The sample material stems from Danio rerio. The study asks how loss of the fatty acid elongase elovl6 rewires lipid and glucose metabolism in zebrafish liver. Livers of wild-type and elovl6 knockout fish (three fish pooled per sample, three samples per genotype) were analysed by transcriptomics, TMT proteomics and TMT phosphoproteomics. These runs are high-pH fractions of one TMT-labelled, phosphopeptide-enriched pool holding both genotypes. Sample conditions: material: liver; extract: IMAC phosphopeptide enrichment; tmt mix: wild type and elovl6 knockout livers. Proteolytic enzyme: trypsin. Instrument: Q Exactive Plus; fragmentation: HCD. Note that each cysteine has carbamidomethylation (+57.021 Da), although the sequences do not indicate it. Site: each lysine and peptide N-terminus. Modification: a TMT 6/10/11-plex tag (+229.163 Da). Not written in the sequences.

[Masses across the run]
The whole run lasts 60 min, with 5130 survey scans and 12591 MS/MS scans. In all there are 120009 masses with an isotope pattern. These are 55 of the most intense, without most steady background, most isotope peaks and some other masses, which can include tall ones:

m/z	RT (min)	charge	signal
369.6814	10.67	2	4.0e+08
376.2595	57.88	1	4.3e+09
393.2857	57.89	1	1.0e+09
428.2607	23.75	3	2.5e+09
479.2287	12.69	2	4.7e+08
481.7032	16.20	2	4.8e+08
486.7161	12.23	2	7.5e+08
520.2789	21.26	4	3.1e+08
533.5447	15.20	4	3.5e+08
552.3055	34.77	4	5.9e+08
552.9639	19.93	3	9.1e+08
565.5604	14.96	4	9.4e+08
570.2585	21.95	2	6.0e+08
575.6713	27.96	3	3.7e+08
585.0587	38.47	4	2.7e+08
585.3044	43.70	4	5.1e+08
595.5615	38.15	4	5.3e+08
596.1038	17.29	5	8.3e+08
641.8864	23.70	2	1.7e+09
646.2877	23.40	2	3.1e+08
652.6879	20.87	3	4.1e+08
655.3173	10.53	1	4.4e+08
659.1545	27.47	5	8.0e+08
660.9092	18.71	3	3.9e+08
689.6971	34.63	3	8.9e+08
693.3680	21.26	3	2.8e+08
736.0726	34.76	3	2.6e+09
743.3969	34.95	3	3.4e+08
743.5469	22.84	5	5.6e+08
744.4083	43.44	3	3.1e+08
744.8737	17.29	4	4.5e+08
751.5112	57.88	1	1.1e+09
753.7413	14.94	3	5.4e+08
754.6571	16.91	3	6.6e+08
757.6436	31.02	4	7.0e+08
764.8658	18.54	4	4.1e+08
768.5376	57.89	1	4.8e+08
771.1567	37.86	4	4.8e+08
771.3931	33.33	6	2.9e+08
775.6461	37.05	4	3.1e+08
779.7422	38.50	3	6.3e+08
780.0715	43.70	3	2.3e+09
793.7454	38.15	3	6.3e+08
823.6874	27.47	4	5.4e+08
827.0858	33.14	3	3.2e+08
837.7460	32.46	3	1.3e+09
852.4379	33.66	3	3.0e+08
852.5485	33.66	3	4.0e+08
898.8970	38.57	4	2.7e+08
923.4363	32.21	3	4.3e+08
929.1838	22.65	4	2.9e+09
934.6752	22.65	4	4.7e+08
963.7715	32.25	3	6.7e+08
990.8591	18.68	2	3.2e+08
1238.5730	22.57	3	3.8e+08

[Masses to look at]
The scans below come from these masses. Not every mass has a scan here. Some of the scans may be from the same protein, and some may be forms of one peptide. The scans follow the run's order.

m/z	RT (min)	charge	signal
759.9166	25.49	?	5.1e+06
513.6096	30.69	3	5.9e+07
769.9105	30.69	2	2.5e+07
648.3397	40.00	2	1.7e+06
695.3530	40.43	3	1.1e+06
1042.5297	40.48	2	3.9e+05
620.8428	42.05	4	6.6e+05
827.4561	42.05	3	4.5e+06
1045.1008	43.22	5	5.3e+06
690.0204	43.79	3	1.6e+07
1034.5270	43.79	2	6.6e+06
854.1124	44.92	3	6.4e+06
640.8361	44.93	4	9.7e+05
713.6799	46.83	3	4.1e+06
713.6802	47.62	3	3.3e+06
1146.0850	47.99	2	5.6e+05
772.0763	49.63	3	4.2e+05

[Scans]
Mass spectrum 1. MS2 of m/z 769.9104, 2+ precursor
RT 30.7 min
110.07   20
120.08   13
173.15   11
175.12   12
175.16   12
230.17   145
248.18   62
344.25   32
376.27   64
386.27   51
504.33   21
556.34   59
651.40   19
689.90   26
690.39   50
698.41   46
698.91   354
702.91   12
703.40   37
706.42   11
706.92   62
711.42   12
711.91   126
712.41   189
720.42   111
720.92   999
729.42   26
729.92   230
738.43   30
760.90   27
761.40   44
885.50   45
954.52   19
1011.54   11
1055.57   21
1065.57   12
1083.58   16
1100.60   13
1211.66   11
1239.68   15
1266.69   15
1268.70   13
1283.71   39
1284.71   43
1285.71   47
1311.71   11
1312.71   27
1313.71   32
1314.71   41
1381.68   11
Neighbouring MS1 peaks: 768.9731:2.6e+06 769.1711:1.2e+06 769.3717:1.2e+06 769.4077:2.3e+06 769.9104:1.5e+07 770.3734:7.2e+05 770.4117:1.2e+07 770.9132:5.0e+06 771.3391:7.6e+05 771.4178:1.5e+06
Possible sequences:
#1 RTS(ph)FSFQK	very likely, 90%
#2 RT(ph)SFSFQK	long shot, 5%
Too few site-determining ions to place the modification firmly.
Source protein: Target of rapamycin complex 2 subunit MAPKAP1 (mapkap1, E7EZP2)
Fragment matches (first sequence): [(120.08, "Imm-F"), (230.17, "cleaved tag"), (376.27, "y1"), (386.27, "b1"), (504.33, "y2"), (556.34, "b3-H3PO4"), (651.40, "y3"), (703.40, "b4-H3PO4"), (720.42, "y4-H2O"), (720.92, "precursor-H3PO4++"), (738.43, "y4"), (760.90, "precursor-H2O++"), (761.40, "precursor-NH3++"), (885.50, "y5"), (954.52, "y6-H3PO4"), (1055.57, "y7-H3PO4"), (1065.57, "b7-H3PO4")]

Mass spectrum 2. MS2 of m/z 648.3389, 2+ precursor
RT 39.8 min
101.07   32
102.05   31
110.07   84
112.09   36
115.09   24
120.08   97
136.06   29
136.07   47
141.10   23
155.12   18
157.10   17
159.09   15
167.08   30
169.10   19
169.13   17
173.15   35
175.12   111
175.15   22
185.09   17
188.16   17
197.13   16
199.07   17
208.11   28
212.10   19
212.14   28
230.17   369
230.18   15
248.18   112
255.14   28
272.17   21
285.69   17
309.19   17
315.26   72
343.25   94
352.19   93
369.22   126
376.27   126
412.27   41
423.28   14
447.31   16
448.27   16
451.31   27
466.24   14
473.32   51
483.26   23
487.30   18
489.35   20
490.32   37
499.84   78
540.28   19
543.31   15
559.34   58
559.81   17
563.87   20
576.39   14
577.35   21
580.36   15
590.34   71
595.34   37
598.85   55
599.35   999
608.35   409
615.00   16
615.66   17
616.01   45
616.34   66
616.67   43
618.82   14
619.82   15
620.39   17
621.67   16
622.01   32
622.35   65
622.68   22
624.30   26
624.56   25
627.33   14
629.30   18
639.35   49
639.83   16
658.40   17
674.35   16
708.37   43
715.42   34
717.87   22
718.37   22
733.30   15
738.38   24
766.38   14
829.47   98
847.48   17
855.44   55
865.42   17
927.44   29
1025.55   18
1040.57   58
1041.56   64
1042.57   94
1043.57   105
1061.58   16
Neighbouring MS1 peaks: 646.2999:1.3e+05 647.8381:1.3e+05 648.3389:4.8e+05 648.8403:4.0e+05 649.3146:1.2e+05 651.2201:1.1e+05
Possible sequences:
#1 LFS(ph)VGNPPR	near certain, 99%
Source protein: 6-phosphofructo-2-kinase/fructose-2, 6-bisphosphatase 2a isoform X3 (pfkfb2a, A0AC58IJA5)
Fragment matches: [(112.09, "Imm-R-NH3"), (120.08, "Imm-F"), (157.10, "int. VG"), (175.12, "y1"), (212.10, "int. NP"), (230.17, "cleaved tag"), (255.14, "y2-NH3"), (272.17, "y2"), (315.26, "a1"), (343.25, "b1"), (352.19, "y3-NH3"), (369.22, "y3"), (466.24, "y4-NH3"), (483.26, "y4"), (490.32, "b2"), (540.28, "y5"), (559.34, "b3-H3PO4"), (599.35, "precursor-H3PO4++"), (639.35, "y6"), (658.40, "b4-H3PO4"), (708.37, "y7-H3PO4"), (715.42, "b5-H3PO4"), (738.38, "b4-H2O"), (829.47, "b6-H3PO4"), (855.44, "y8-H3PO4"), (927.44, "b6")]

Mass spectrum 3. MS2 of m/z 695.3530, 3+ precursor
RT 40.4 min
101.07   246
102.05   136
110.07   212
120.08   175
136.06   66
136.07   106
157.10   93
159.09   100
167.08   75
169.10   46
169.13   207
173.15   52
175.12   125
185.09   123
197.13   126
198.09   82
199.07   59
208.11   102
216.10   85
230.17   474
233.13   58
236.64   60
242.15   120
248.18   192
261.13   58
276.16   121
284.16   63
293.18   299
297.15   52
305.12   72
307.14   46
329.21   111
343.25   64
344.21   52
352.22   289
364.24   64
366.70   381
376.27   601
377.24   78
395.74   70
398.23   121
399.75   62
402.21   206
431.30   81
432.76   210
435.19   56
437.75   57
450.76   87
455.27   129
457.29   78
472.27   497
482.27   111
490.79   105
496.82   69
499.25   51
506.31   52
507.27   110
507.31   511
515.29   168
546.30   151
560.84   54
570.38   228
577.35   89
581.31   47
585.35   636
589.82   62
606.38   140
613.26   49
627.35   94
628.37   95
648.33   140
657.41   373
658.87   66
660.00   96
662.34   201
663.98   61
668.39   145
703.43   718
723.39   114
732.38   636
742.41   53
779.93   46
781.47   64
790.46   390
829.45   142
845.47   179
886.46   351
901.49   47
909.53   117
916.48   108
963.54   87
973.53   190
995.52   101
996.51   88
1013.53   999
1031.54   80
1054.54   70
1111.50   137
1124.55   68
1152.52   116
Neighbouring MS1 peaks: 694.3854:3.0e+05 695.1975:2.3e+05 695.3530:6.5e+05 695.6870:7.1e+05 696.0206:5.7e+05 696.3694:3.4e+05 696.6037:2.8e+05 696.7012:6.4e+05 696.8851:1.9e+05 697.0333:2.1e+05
Possible sequences:
#1 NQLM(ox)LQPSSNLLGS(ph)TR	very likely, 95%
Source protein: Uncharacterized protein si:ch211-106k21.5 isoform X1 (si:ch211-106k21.5, A0A8M1Q782)
Fragment matches: [(101.07, "Imm-Q"), (175.12, "y1"), (230.17, "cleaved tag"), (276.16, "y2"), (307.14, "y5++"), (344.21, "b1"), (402.21, "y4-H3PO4"), (472.27, "b2"), (499.25, "int. PSSNL"), (507.27, "y10-H3PO4++"), (515.29, "y5-H3PO4"), (585.35, "b3"), (613.26, "y5"), (628.37, "y6-H3PO4"), (668.39, "b4-CH4SO"), (732.38, "b4"), (742.41, "y7-H3PO4"), (781.47, "b5-CH4SO"), (829.45, "y8-H3PO4"), (845.47, "b5"), (909.53, "b6-CH4SO"), (916.48, "y9-H3PO4"), (973.53, "b6"), (1013.53, "y10-H3PO4"), (1111.50, "y10")]

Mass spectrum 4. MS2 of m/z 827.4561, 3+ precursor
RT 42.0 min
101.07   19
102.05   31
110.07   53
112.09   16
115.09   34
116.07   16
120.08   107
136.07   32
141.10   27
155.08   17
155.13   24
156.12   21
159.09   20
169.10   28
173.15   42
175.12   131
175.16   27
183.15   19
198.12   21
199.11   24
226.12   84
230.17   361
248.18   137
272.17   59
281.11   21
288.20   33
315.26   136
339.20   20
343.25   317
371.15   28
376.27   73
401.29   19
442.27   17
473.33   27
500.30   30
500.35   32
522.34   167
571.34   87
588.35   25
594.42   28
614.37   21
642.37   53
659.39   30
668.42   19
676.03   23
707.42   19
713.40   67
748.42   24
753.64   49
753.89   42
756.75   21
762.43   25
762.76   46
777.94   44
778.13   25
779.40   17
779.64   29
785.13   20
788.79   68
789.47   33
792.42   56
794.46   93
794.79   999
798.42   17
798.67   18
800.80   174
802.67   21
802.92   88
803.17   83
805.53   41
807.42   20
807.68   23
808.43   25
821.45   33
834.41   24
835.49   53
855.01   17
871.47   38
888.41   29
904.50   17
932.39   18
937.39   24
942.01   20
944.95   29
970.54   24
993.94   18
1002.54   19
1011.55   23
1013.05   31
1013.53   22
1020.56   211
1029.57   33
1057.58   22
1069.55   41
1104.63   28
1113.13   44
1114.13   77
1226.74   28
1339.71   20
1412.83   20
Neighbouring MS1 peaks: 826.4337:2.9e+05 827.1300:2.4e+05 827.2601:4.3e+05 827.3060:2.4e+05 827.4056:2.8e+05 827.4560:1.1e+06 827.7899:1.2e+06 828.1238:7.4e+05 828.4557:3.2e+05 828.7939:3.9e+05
Possible sequences:
#1 LPTGDSAVSVNS(ph)GKEVILR	very likely, 95%
Source protein: Uncharacterized protein si:ch211-106k21.5 isoform X1 (si:ch211-106k21.5, A0A8M1Q782)
Fragment matches: [(102.05, "Imm-E"), (112.09, "Imm-R-NH3"), (175.12, "y1"), (199.11, "int. PT"), (230.17, "cleaved tag"), (288.20, "y2"), (315.26, "a1"), (343.25, "b1"), (371.15, "int. PTGD"), (401.29, "y3"), (500.35, "y4"), (522.34, "y7++"), (713.40, "b5"), (794.79, "precursor-H3PO4+++"), (821.45, "precursor-H2O+++"), (835.49, "y14-H3PO4++"), (871.47, "b7"), (970.54, "b8"), (1020.56, "y18-H3PO4++"), (1029.57, "a9"), (1057.58, "b9"), (1069.55, "y18++"), (1104.63, "b18-H3PO4++"), (1226.74, "y9-H3PO4"), (1339.71, "b12-H3PO4"), (1412.83, "y11-H3PO4")]

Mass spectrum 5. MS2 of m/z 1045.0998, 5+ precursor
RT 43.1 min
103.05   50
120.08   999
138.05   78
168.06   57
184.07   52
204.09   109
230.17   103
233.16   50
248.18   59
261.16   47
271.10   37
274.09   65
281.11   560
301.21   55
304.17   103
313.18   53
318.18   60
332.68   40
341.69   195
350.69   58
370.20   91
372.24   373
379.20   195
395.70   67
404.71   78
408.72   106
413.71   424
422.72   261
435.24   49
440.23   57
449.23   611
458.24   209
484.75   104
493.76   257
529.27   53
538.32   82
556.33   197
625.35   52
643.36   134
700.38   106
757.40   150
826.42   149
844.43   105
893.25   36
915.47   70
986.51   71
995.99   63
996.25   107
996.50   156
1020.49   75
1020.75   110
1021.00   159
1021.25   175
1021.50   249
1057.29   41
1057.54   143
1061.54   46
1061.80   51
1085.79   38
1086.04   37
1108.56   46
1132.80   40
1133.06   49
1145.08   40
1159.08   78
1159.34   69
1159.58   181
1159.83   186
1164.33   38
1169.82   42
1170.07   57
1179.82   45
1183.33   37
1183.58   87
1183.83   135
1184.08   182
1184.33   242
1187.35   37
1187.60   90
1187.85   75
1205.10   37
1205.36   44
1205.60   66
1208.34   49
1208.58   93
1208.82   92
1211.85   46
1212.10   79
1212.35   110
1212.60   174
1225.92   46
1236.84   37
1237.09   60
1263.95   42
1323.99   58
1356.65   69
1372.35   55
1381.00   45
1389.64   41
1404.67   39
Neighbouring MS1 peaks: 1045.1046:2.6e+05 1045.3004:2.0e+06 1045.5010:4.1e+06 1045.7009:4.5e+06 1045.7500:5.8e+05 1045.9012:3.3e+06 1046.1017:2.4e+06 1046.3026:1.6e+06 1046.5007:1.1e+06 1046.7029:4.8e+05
Possible sequences: no reliable match

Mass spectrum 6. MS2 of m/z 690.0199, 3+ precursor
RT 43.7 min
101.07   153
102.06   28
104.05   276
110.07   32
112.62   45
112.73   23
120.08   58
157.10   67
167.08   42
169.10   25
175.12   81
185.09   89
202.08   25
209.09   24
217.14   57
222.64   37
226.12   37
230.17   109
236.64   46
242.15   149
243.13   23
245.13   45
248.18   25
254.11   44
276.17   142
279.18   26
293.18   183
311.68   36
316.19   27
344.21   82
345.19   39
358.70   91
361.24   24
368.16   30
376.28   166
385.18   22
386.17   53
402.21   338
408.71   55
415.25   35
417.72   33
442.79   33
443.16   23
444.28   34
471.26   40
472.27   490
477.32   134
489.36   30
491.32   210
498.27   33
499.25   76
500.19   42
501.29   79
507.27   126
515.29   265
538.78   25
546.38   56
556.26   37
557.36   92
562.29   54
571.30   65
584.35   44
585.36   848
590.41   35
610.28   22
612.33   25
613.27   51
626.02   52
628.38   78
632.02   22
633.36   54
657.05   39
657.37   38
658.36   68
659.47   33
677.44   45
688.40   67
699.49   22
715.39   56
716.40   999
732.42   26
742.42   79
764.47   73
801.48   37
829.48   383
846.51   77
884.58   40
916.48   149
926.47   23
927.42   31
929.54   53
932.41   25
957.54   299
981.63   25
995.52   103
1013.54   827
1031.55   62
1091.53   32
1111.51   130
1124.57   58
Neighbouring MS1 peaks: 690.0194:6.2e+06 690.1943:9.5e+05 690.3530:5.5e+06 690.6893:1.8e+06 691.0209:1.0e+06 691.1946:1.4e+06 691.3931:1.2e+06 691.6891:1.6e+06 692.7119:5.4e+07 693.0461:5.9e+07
Against scan 3, this peptide measures about 16.00 Da lighter. Recurring here: that scan's b1, b2, b3, y1, y2, y5 and y10. Shifted by that mass: scan 3's b4 to 716.40, b5 to 829.48, b6 to 957.54.
Possible sequences:
#1 NQLMLQPSSNLLGS(ph)TR	near certain, 98%
Source protein: Uncharacterized protein si:ch211-106k21.5 isoform X1 (si:ch211-106k21.5, A0A8M1Q782)
Fragment matches: [(101.07, "Imm-Q"), (104.05, "Imm-M"), (157.10, "int. PS-CO"), (167.08, "int. PS-H2O"), (175.12, "y1"), (185.09, "int. PS"), (202.08, "int. SN"), (217.14, "int. LM-CO"), (226.12, "int. QP"), (230.17, "cleaved tag"), (242.15, "int. QL"), (245.13, "int. LM"), (276.17, "y2"), (344.21, "b1"), (345.19, "y3-H3PO4"), (386.17, "int. PSSN"), (402.21, "y4-H3PO4"), (443.16, "y3"), (444.28, "a2"), (472.27, "b2"), (499.25, "int. PSSNL"), (500.19, "y4"), (507.27, "y10-H3PO4++"), (515.29, "y5-H3PO4"), (556.26, "y10++"), (557.36, "a3"), (571.30, "y11-H3PO4++"), (585.36, "b3"), (612.33, "int. PSSNLL"), (613.27, "y5"), (628.38, "y6-H3PO4"), (688.40, "a4"), (716.40, "b4"), (742.42, "y7-H3PO4"), (801.48, "a5"), (829.48, "b5"), (916.48, "y9-H3PO4"), (927.42, "y8"), (929.54, "a6"), (957.54, "b6"), (1013.54, "y10-H3PO4"), (1111.51, "y10")]

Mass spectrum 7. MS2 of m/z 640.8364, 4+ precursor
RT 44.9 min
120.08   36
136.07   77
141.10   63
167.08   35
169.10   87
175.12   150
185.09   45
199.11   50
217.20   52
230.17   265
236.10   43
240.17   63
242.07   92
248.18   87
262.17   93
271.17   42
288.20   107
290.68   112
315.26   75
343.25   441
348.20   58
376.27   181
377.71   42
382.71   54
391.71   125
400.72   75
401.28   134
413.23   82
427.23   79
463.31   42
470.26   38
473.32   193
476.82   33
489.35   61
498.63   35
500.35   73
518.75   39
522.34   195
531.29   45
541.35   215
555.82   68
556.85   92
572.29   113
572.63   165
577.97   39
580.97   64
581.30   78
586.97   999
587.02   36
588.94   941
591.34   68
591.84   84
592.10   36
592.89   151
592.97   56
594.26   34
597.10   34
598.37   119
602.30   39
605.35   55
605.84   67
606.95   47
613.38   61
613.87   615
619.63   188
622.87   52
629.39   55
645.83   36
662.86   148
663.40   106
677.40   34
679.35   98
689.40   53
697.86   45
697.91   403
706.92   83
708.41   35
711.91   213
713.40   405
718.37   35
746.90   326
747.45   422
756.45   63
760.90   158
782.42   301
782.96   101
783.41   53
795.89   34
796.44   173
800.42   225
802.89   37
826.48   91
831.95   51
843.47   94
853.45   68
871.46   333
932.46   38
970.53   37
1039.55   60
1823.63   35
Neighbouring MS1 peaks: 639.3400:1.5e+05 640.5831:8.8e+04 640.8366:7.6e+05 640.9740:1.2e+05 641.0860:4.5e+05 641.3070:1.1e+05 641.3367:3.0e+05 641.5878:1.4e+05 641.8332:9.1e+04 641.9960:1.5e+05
Against scan 4, the neutral mass is about 79.97 Da heavier. The peaks in common include that scan's b5, b7, b8, y1, y2, y3, y4 and y7++.
Possible sequences:
#1 LPTGDSAVS(ph)VNS(ph)GKEVILR	near certain, 99%
Source protein: Uncharacterized protein si:ch211-106k21.5 isoform X1 (si:ch211-106k21.5, A0A8M1Q782)
Fragment matches: [(175.12, "y1"), (230.17, "cleaved tag"), (271.17, "y2-NH3"), (288.20, "y2"), (315.26, "a1"), (343.25, "b1"), (401.28, "y3"), (500.35, "y4"), (522.34, "y7++"), (541.35, "b3"), (556.85, "y8-H3PO4++"), (598.37, "b4"), (605.84, "y8++"), (613.87, "y9-H3PO4++"), (629.39, "y5"), (662.86, "y9++"), (663.40, "y10-H3PO4++"), (713.40, "b5"), (746.90, "y11-H3PO4++"), (782.42, "b6-H2O"), (795.89, "y11++"), (796.44, "y12-H3PO4++"), (800.42, "b6"), (831.95, "y13-H3PO4++"), (843.47, "a7"), (853.45, "b7-H2O"), (871.46, "b7"), (970.53, "b8"), (1039.55, "b9-H3PO4")]

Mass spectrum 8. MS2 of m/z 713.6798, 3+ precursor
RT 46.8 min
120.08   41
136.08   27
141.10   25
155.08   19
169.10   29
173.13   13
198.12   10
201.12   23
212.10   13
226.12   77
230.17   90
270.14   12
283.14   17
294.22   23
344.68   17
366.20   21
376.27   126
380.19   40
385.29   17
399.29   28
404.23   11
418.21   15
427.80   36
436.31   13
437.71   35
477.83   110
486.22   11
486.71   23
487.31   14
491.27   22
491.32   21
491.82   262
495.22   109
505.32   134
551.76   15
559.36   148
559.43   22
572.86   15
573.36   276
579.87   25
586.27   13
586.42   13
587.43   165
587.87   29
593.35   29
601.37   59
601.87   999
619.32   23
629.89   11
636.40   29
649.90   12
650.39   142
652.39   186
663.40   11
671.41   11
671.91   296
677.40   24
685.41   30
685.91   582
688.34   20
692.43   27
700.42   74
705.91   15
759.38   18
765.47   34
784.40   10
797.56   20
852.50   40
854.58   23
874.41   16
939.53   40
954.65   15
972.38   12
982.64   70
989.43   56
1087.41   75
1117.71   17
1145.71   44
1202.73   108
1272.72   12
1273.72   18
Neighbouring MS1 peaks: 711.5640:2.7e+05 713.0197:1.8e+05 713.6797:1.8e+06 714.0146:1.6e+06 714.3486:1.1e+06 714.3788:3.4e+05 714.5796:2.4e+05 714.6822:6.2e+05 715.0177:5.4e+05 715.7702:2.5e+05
Possible sequences:
#1 SSSQS(ph)ADDLSSLFEK	near certain, 99%
Source protein: Target of rapamycin complex 2 subunit MAPKAP1 (mapkap1, E7EZP2)
Fragment matches: [(120.08, "Imm-F"), (230.17, "cleaved tag"), (376.27, "y1"), (404.23, "b2"), (487.31, "y2-H2O"), (491.27, "b3"), (505.32, "y2"), (619.32, "b4"), (652.39, "y3"), (688.34, "b5-H3PO4"), (759.38, "b6-H3PO4"), (765.47, "y4"), (852.50, "y5"), (874.41, "b7-H3PO4"), (939.53, "y6"), (972.38, "b7"), (989.43, "b8-H3PO4"), (1087.41, "b8")]

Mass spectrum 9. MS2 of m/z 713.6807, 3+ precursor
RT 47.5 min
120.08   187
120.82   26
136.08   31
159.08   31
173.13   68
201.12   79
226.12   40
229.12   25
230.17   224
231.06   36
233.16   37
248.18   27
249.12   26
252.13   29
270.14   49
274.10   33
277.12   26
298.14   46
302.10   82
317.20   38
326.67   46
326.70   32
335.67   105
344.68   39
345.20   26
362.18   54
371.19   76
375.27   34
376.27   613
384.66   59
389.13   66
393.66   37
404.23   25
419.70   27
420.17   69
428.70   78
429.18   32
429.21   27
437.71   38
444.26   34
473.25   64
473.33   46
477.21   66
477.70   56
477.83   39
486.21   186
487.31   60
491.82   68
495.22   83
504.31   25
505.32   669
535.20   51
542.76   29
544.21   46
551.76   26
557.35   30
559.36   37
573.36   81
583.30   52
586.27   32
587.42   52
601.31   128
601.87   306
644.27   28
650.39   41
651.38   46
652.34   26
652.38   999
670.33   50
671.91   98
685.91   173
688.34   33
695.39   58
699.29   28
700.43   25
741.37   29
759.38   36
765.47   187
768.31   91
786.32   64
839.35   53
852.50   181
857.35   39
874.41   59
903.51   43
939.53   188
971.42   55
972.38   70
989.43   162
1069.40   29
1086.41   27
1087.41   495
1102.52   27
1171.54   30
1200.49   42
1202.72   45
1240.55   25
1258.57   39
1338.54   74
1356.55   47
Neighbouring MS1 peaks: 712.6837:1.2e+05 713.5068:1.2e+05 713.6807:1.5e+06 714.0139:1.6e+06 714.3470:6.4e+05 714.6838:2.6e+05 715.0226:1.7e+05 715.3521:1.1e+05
The same precursor as scan 8. A modification may sit on another residue here, which would move the fragments between the two sites. Shared peaks include scan 8's b7, b8, y1, y2, y3, y4, y5 and y6.
Possible sequences:
#1 SSS(ph)QSADDLSSLFEK	very likely, 95%
Source protein: Target of rapamycin complex 2 subunit MAPKAP1 (mapkap1, E7EZP2)
Fragment matches: [(120.08, "Imm-F"), (159.08, "int. SA"), (173.13, "int. LS-CO"), (201.12, "int. LS"), (229.12, "int. DL"), (230.17, "cleaved tag"), (231.06, "int. DD"), (249.12, "int. FE-CO"), (274.10, "int. SAD"), (277.12, "int. FE"), (302.10, "int. ADD"), (317.20, "b1"), (326.70, "y3++"), (376.27, "y1"), (389.13, "int. SADD"), (404.23, "b2"), (473.25, "b3-H3PO4"), (487.31, "y2-H2O"), (505.32, "y2"), (601.31, "b4-H3PO4"), (652.38, "y3"), (688.34, "b5-H3PO4"), (699.29, "b4"), (759.38, "b6-H3PO4"), (765.47, "y4"), (768.31, "b5-H2O"), (786.32, "b5"), (839.35, "b6-H2O"), (852.50, "y5"), (857.35, "b6"), (874.41, "b7-H3PO4"), (939.53, "y6"), (972.38, "b7"), (989.43, "b8-H3PO4"), (1069.40, "b8-H2O"), (1087.41, "b8"), (1102.52, "b9-H3PO4"), (1200.49, "b9"), (1356.55, "b11-H2O")]

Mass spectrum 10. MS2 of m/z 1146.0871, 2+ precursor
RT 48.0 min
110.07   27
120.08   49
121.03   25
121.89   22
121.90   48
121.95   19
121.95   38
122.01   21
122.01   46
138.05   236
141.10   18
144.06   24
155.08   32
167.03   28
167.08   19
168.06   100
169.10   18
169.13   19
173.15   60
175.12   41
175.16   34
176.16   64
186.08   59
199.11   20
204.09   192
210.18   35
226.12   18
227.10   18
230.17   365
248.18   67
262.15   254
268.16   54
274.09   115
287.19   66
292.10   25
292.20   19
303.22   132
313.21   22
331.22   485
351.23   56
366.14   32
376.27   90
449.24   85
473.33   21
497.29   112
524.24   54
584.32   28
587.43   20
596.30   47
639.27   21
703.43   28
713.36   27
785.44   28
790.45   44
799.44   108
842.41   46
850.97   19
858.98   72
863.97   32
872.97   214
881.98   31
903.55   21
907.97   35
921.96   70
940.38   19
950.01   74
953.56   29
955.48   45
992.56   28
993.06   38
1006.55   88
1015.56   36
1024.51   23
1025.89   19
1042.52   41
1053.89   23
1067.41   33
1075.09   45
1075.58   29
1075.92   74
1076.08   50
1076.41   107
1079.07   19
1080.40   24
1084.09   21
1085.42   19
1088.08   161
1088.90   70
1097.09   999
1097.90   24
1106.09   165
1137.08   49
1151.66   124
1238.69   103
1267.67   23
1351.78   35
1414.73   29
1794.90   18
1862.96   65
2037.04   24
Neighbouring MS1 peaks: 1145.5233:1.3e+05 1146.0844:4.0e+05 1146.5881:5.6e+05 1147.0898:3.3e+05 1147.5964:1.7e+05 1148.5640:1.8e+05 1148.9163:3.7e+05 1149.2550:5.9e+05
Possible sequences:
#1 TPS(ph)SEEISPTKFPGLY	likely, 75%
#2 TPSS(ph)EEISPTKFPGLY	long shot, 25%
Too few site-determining ions to place the modification firmly.
Source protein: RalA-binding protein 1 (ralbp1, Q6NYN4)
Fragment matches (first sequence): [(120.08, "Imm-F"), (155.08, "int. PG"), (199.11, "int. PT"), (230.17, "cleaved tag"), (268.16, "int. PGL"), (303.22, "a1"), (331.22, "b1"), (449.24, "y4"), (497.29, "b3-H3PO4"), (584.32, "b4-H3PO4"), (596.30, "y5"), (703.43, "int. PTKF"), (713.36, "b5-H3PO4"), (799.44, "b11-H3PO4++"), (842.41, "b6-H3PO4"), (872.97, "b12-H3PO4++"), (921.96, "b12++"), (940.38, "b6"), (950.01, "b14-H3PO4++"), (953.56, "y6"), (955.48, "b7-H3PO4"), (1006.55, "b15-H3PO4++"), (1042.52, "b8-H3PO4"), (1097.09, "precursor-H3PO4++"), (1137.08, "precursor-H2O++"), (1151.66, "y8"), (1238.69, "y9"), (1351.78, "y10"), (1862.96, "y15-H3PO4")]

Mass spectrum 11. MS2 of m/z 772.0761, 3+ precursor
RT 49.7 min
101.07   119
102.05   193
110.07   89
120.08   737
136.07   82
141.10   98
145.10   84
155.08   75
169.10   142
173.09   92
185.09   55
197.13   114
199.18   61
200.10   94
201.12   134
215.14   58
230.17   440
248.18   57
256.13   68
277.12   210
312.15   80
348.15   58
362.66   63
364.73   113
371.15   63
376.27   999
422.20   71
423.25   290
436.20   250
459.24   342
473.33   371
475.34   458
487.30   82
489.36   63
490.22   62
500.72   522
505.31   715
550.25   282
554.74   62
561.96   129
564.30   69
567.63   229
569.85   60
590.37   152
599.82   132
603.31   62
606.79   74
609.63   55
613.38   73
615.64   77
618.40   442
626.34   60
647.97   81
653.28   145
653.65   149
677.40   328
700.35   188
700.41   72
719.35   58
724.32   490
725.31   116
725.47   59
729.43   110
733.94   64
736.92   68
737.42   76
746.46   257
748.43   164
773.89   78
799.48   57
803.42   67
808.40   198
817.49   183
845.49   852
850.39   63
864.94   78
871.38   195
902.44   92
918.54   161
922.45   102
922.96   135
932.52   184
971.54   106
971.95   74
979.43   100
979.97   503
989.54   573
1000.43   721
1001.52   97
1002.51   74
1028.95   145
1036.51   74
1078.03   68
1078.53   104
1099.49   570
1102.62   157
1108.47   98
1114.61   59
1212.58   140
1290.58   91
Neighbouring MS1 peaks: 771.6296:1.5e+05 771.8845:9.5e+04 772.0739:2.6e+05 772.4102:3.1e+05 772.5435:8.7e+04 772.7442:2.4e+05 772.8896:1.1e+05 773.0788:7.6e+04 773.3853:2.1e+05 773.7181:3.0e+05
Possible sequences:
#1 AS(ph)GQAFEVILGSPASDVK	near certain, 99%
Source protein: Stathmin (stmn1a, Q1RLQ1)
Fragment matches: [(101.07, "Imm-Q"), (102.05, "Imm-E"), (120.08, "Imm-F"), (141.10, "int. PA-CO"), (169.10, "int. PA"), (185.09, "int. SP"), (200.10, "int. QA"), (230.17, "cleaved tag"), (256.13, "int. SPA"), (277.12, "int. FE"), (348.15, "int. AFE"), (371.15, "int. PASD"), (376.27, "y1"), (423.25, "y6++"), (475.34, "y2"), (590.37, "y3"), (626.34, "b5-H3PO4"), (653.28, "b4"), (677.40, "y4"), (724.32, "b5"), (748.43, "y5"), (845.49, "y6"), (871.38, "b6"), (902.44, "b7-H3PO4"), (932.52, "y7"), (989.54, "y8"), (1000.43, "b7"), (1001.52, "b8-H3PO4"), (1099.49, "b8"), (1102.62, "y9"), (1212.58, "b9")]

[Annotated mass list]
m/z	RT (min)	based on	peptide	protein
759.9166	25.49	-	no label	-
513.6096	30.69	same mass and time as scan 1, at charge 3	RTS(ph)FSFQK (site uncertain)	mapkap1
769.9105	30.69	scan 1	RTS(ph)FSFQK (site uncertain)	mapkap1
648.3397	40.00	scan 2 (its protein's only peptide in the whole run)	LFS(ph)VGNPPR	pfkfb2a (rests on one peptide)
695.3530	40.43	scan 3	NQLM(ox)LQPSSNLLGS(ph)TR	si:ch211-106k21.5
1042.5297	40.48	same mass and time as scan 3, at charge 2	NQLM(ox)LQPSSNLLGS(ph)TR	si:ch211-106k21.5
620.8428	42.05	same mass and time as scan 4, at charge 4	LPTGDSAVSVNS(ph)GKEVILR	si:ch211-106k21.5
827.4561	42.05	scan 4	LPTGDSAVSVNS(ph)GKEVILR	si:ch211-106k21.5
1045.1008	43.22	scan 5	no label	-
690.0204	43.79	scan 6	NQLMLQPSSNLLGS(ph)TR	si:ch211-106k21.5
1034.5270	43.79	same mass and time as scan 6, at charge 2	NQLMLQPSSNLLGS(ph)TR	si:ch211-106k21.5
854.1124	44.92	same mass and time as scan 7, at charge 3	LPTGDSAVS(ph)VNS(ph)GKEVILR	si:ch211-106k21.5
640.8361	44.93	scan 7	LPTGDSAVS(ph)VNS(ph)GKEVILR	si:ch211-106k21.5
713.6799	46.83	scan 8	SSSQS(ph)ADDLSSLFEK	mapkap1
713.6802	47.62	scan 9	SSS(ph)QSADDLSSLFEK	mapkap1
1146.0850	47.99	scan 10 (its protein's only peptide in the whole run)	TPS(ph)SEEISPTKFPGLY (site uncertain)	ralbp1 (rests on one peptide)
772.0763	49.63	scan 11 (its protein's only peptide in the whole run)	AS(ph)GQAFEVILGSPASDVK	stmn1a (rests on one peptide)

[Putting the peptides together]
- Scans 1, 8 and 9: 2 peptides of Target of rapamycin complex 2 subunit MAPKAP1 (mapkap1, E7EZP2). These scans cover residues 118-132 and 514-521 of its 527 residues.
- Scans 3, 4, 6 and 7: 2 peptides of Uncharacterized protein si:ch211-106k21.5 isoform X1 (si:ch211-106k21.5, A0A8M1Q782). These scans cover residues 282-316 of its 399 residues.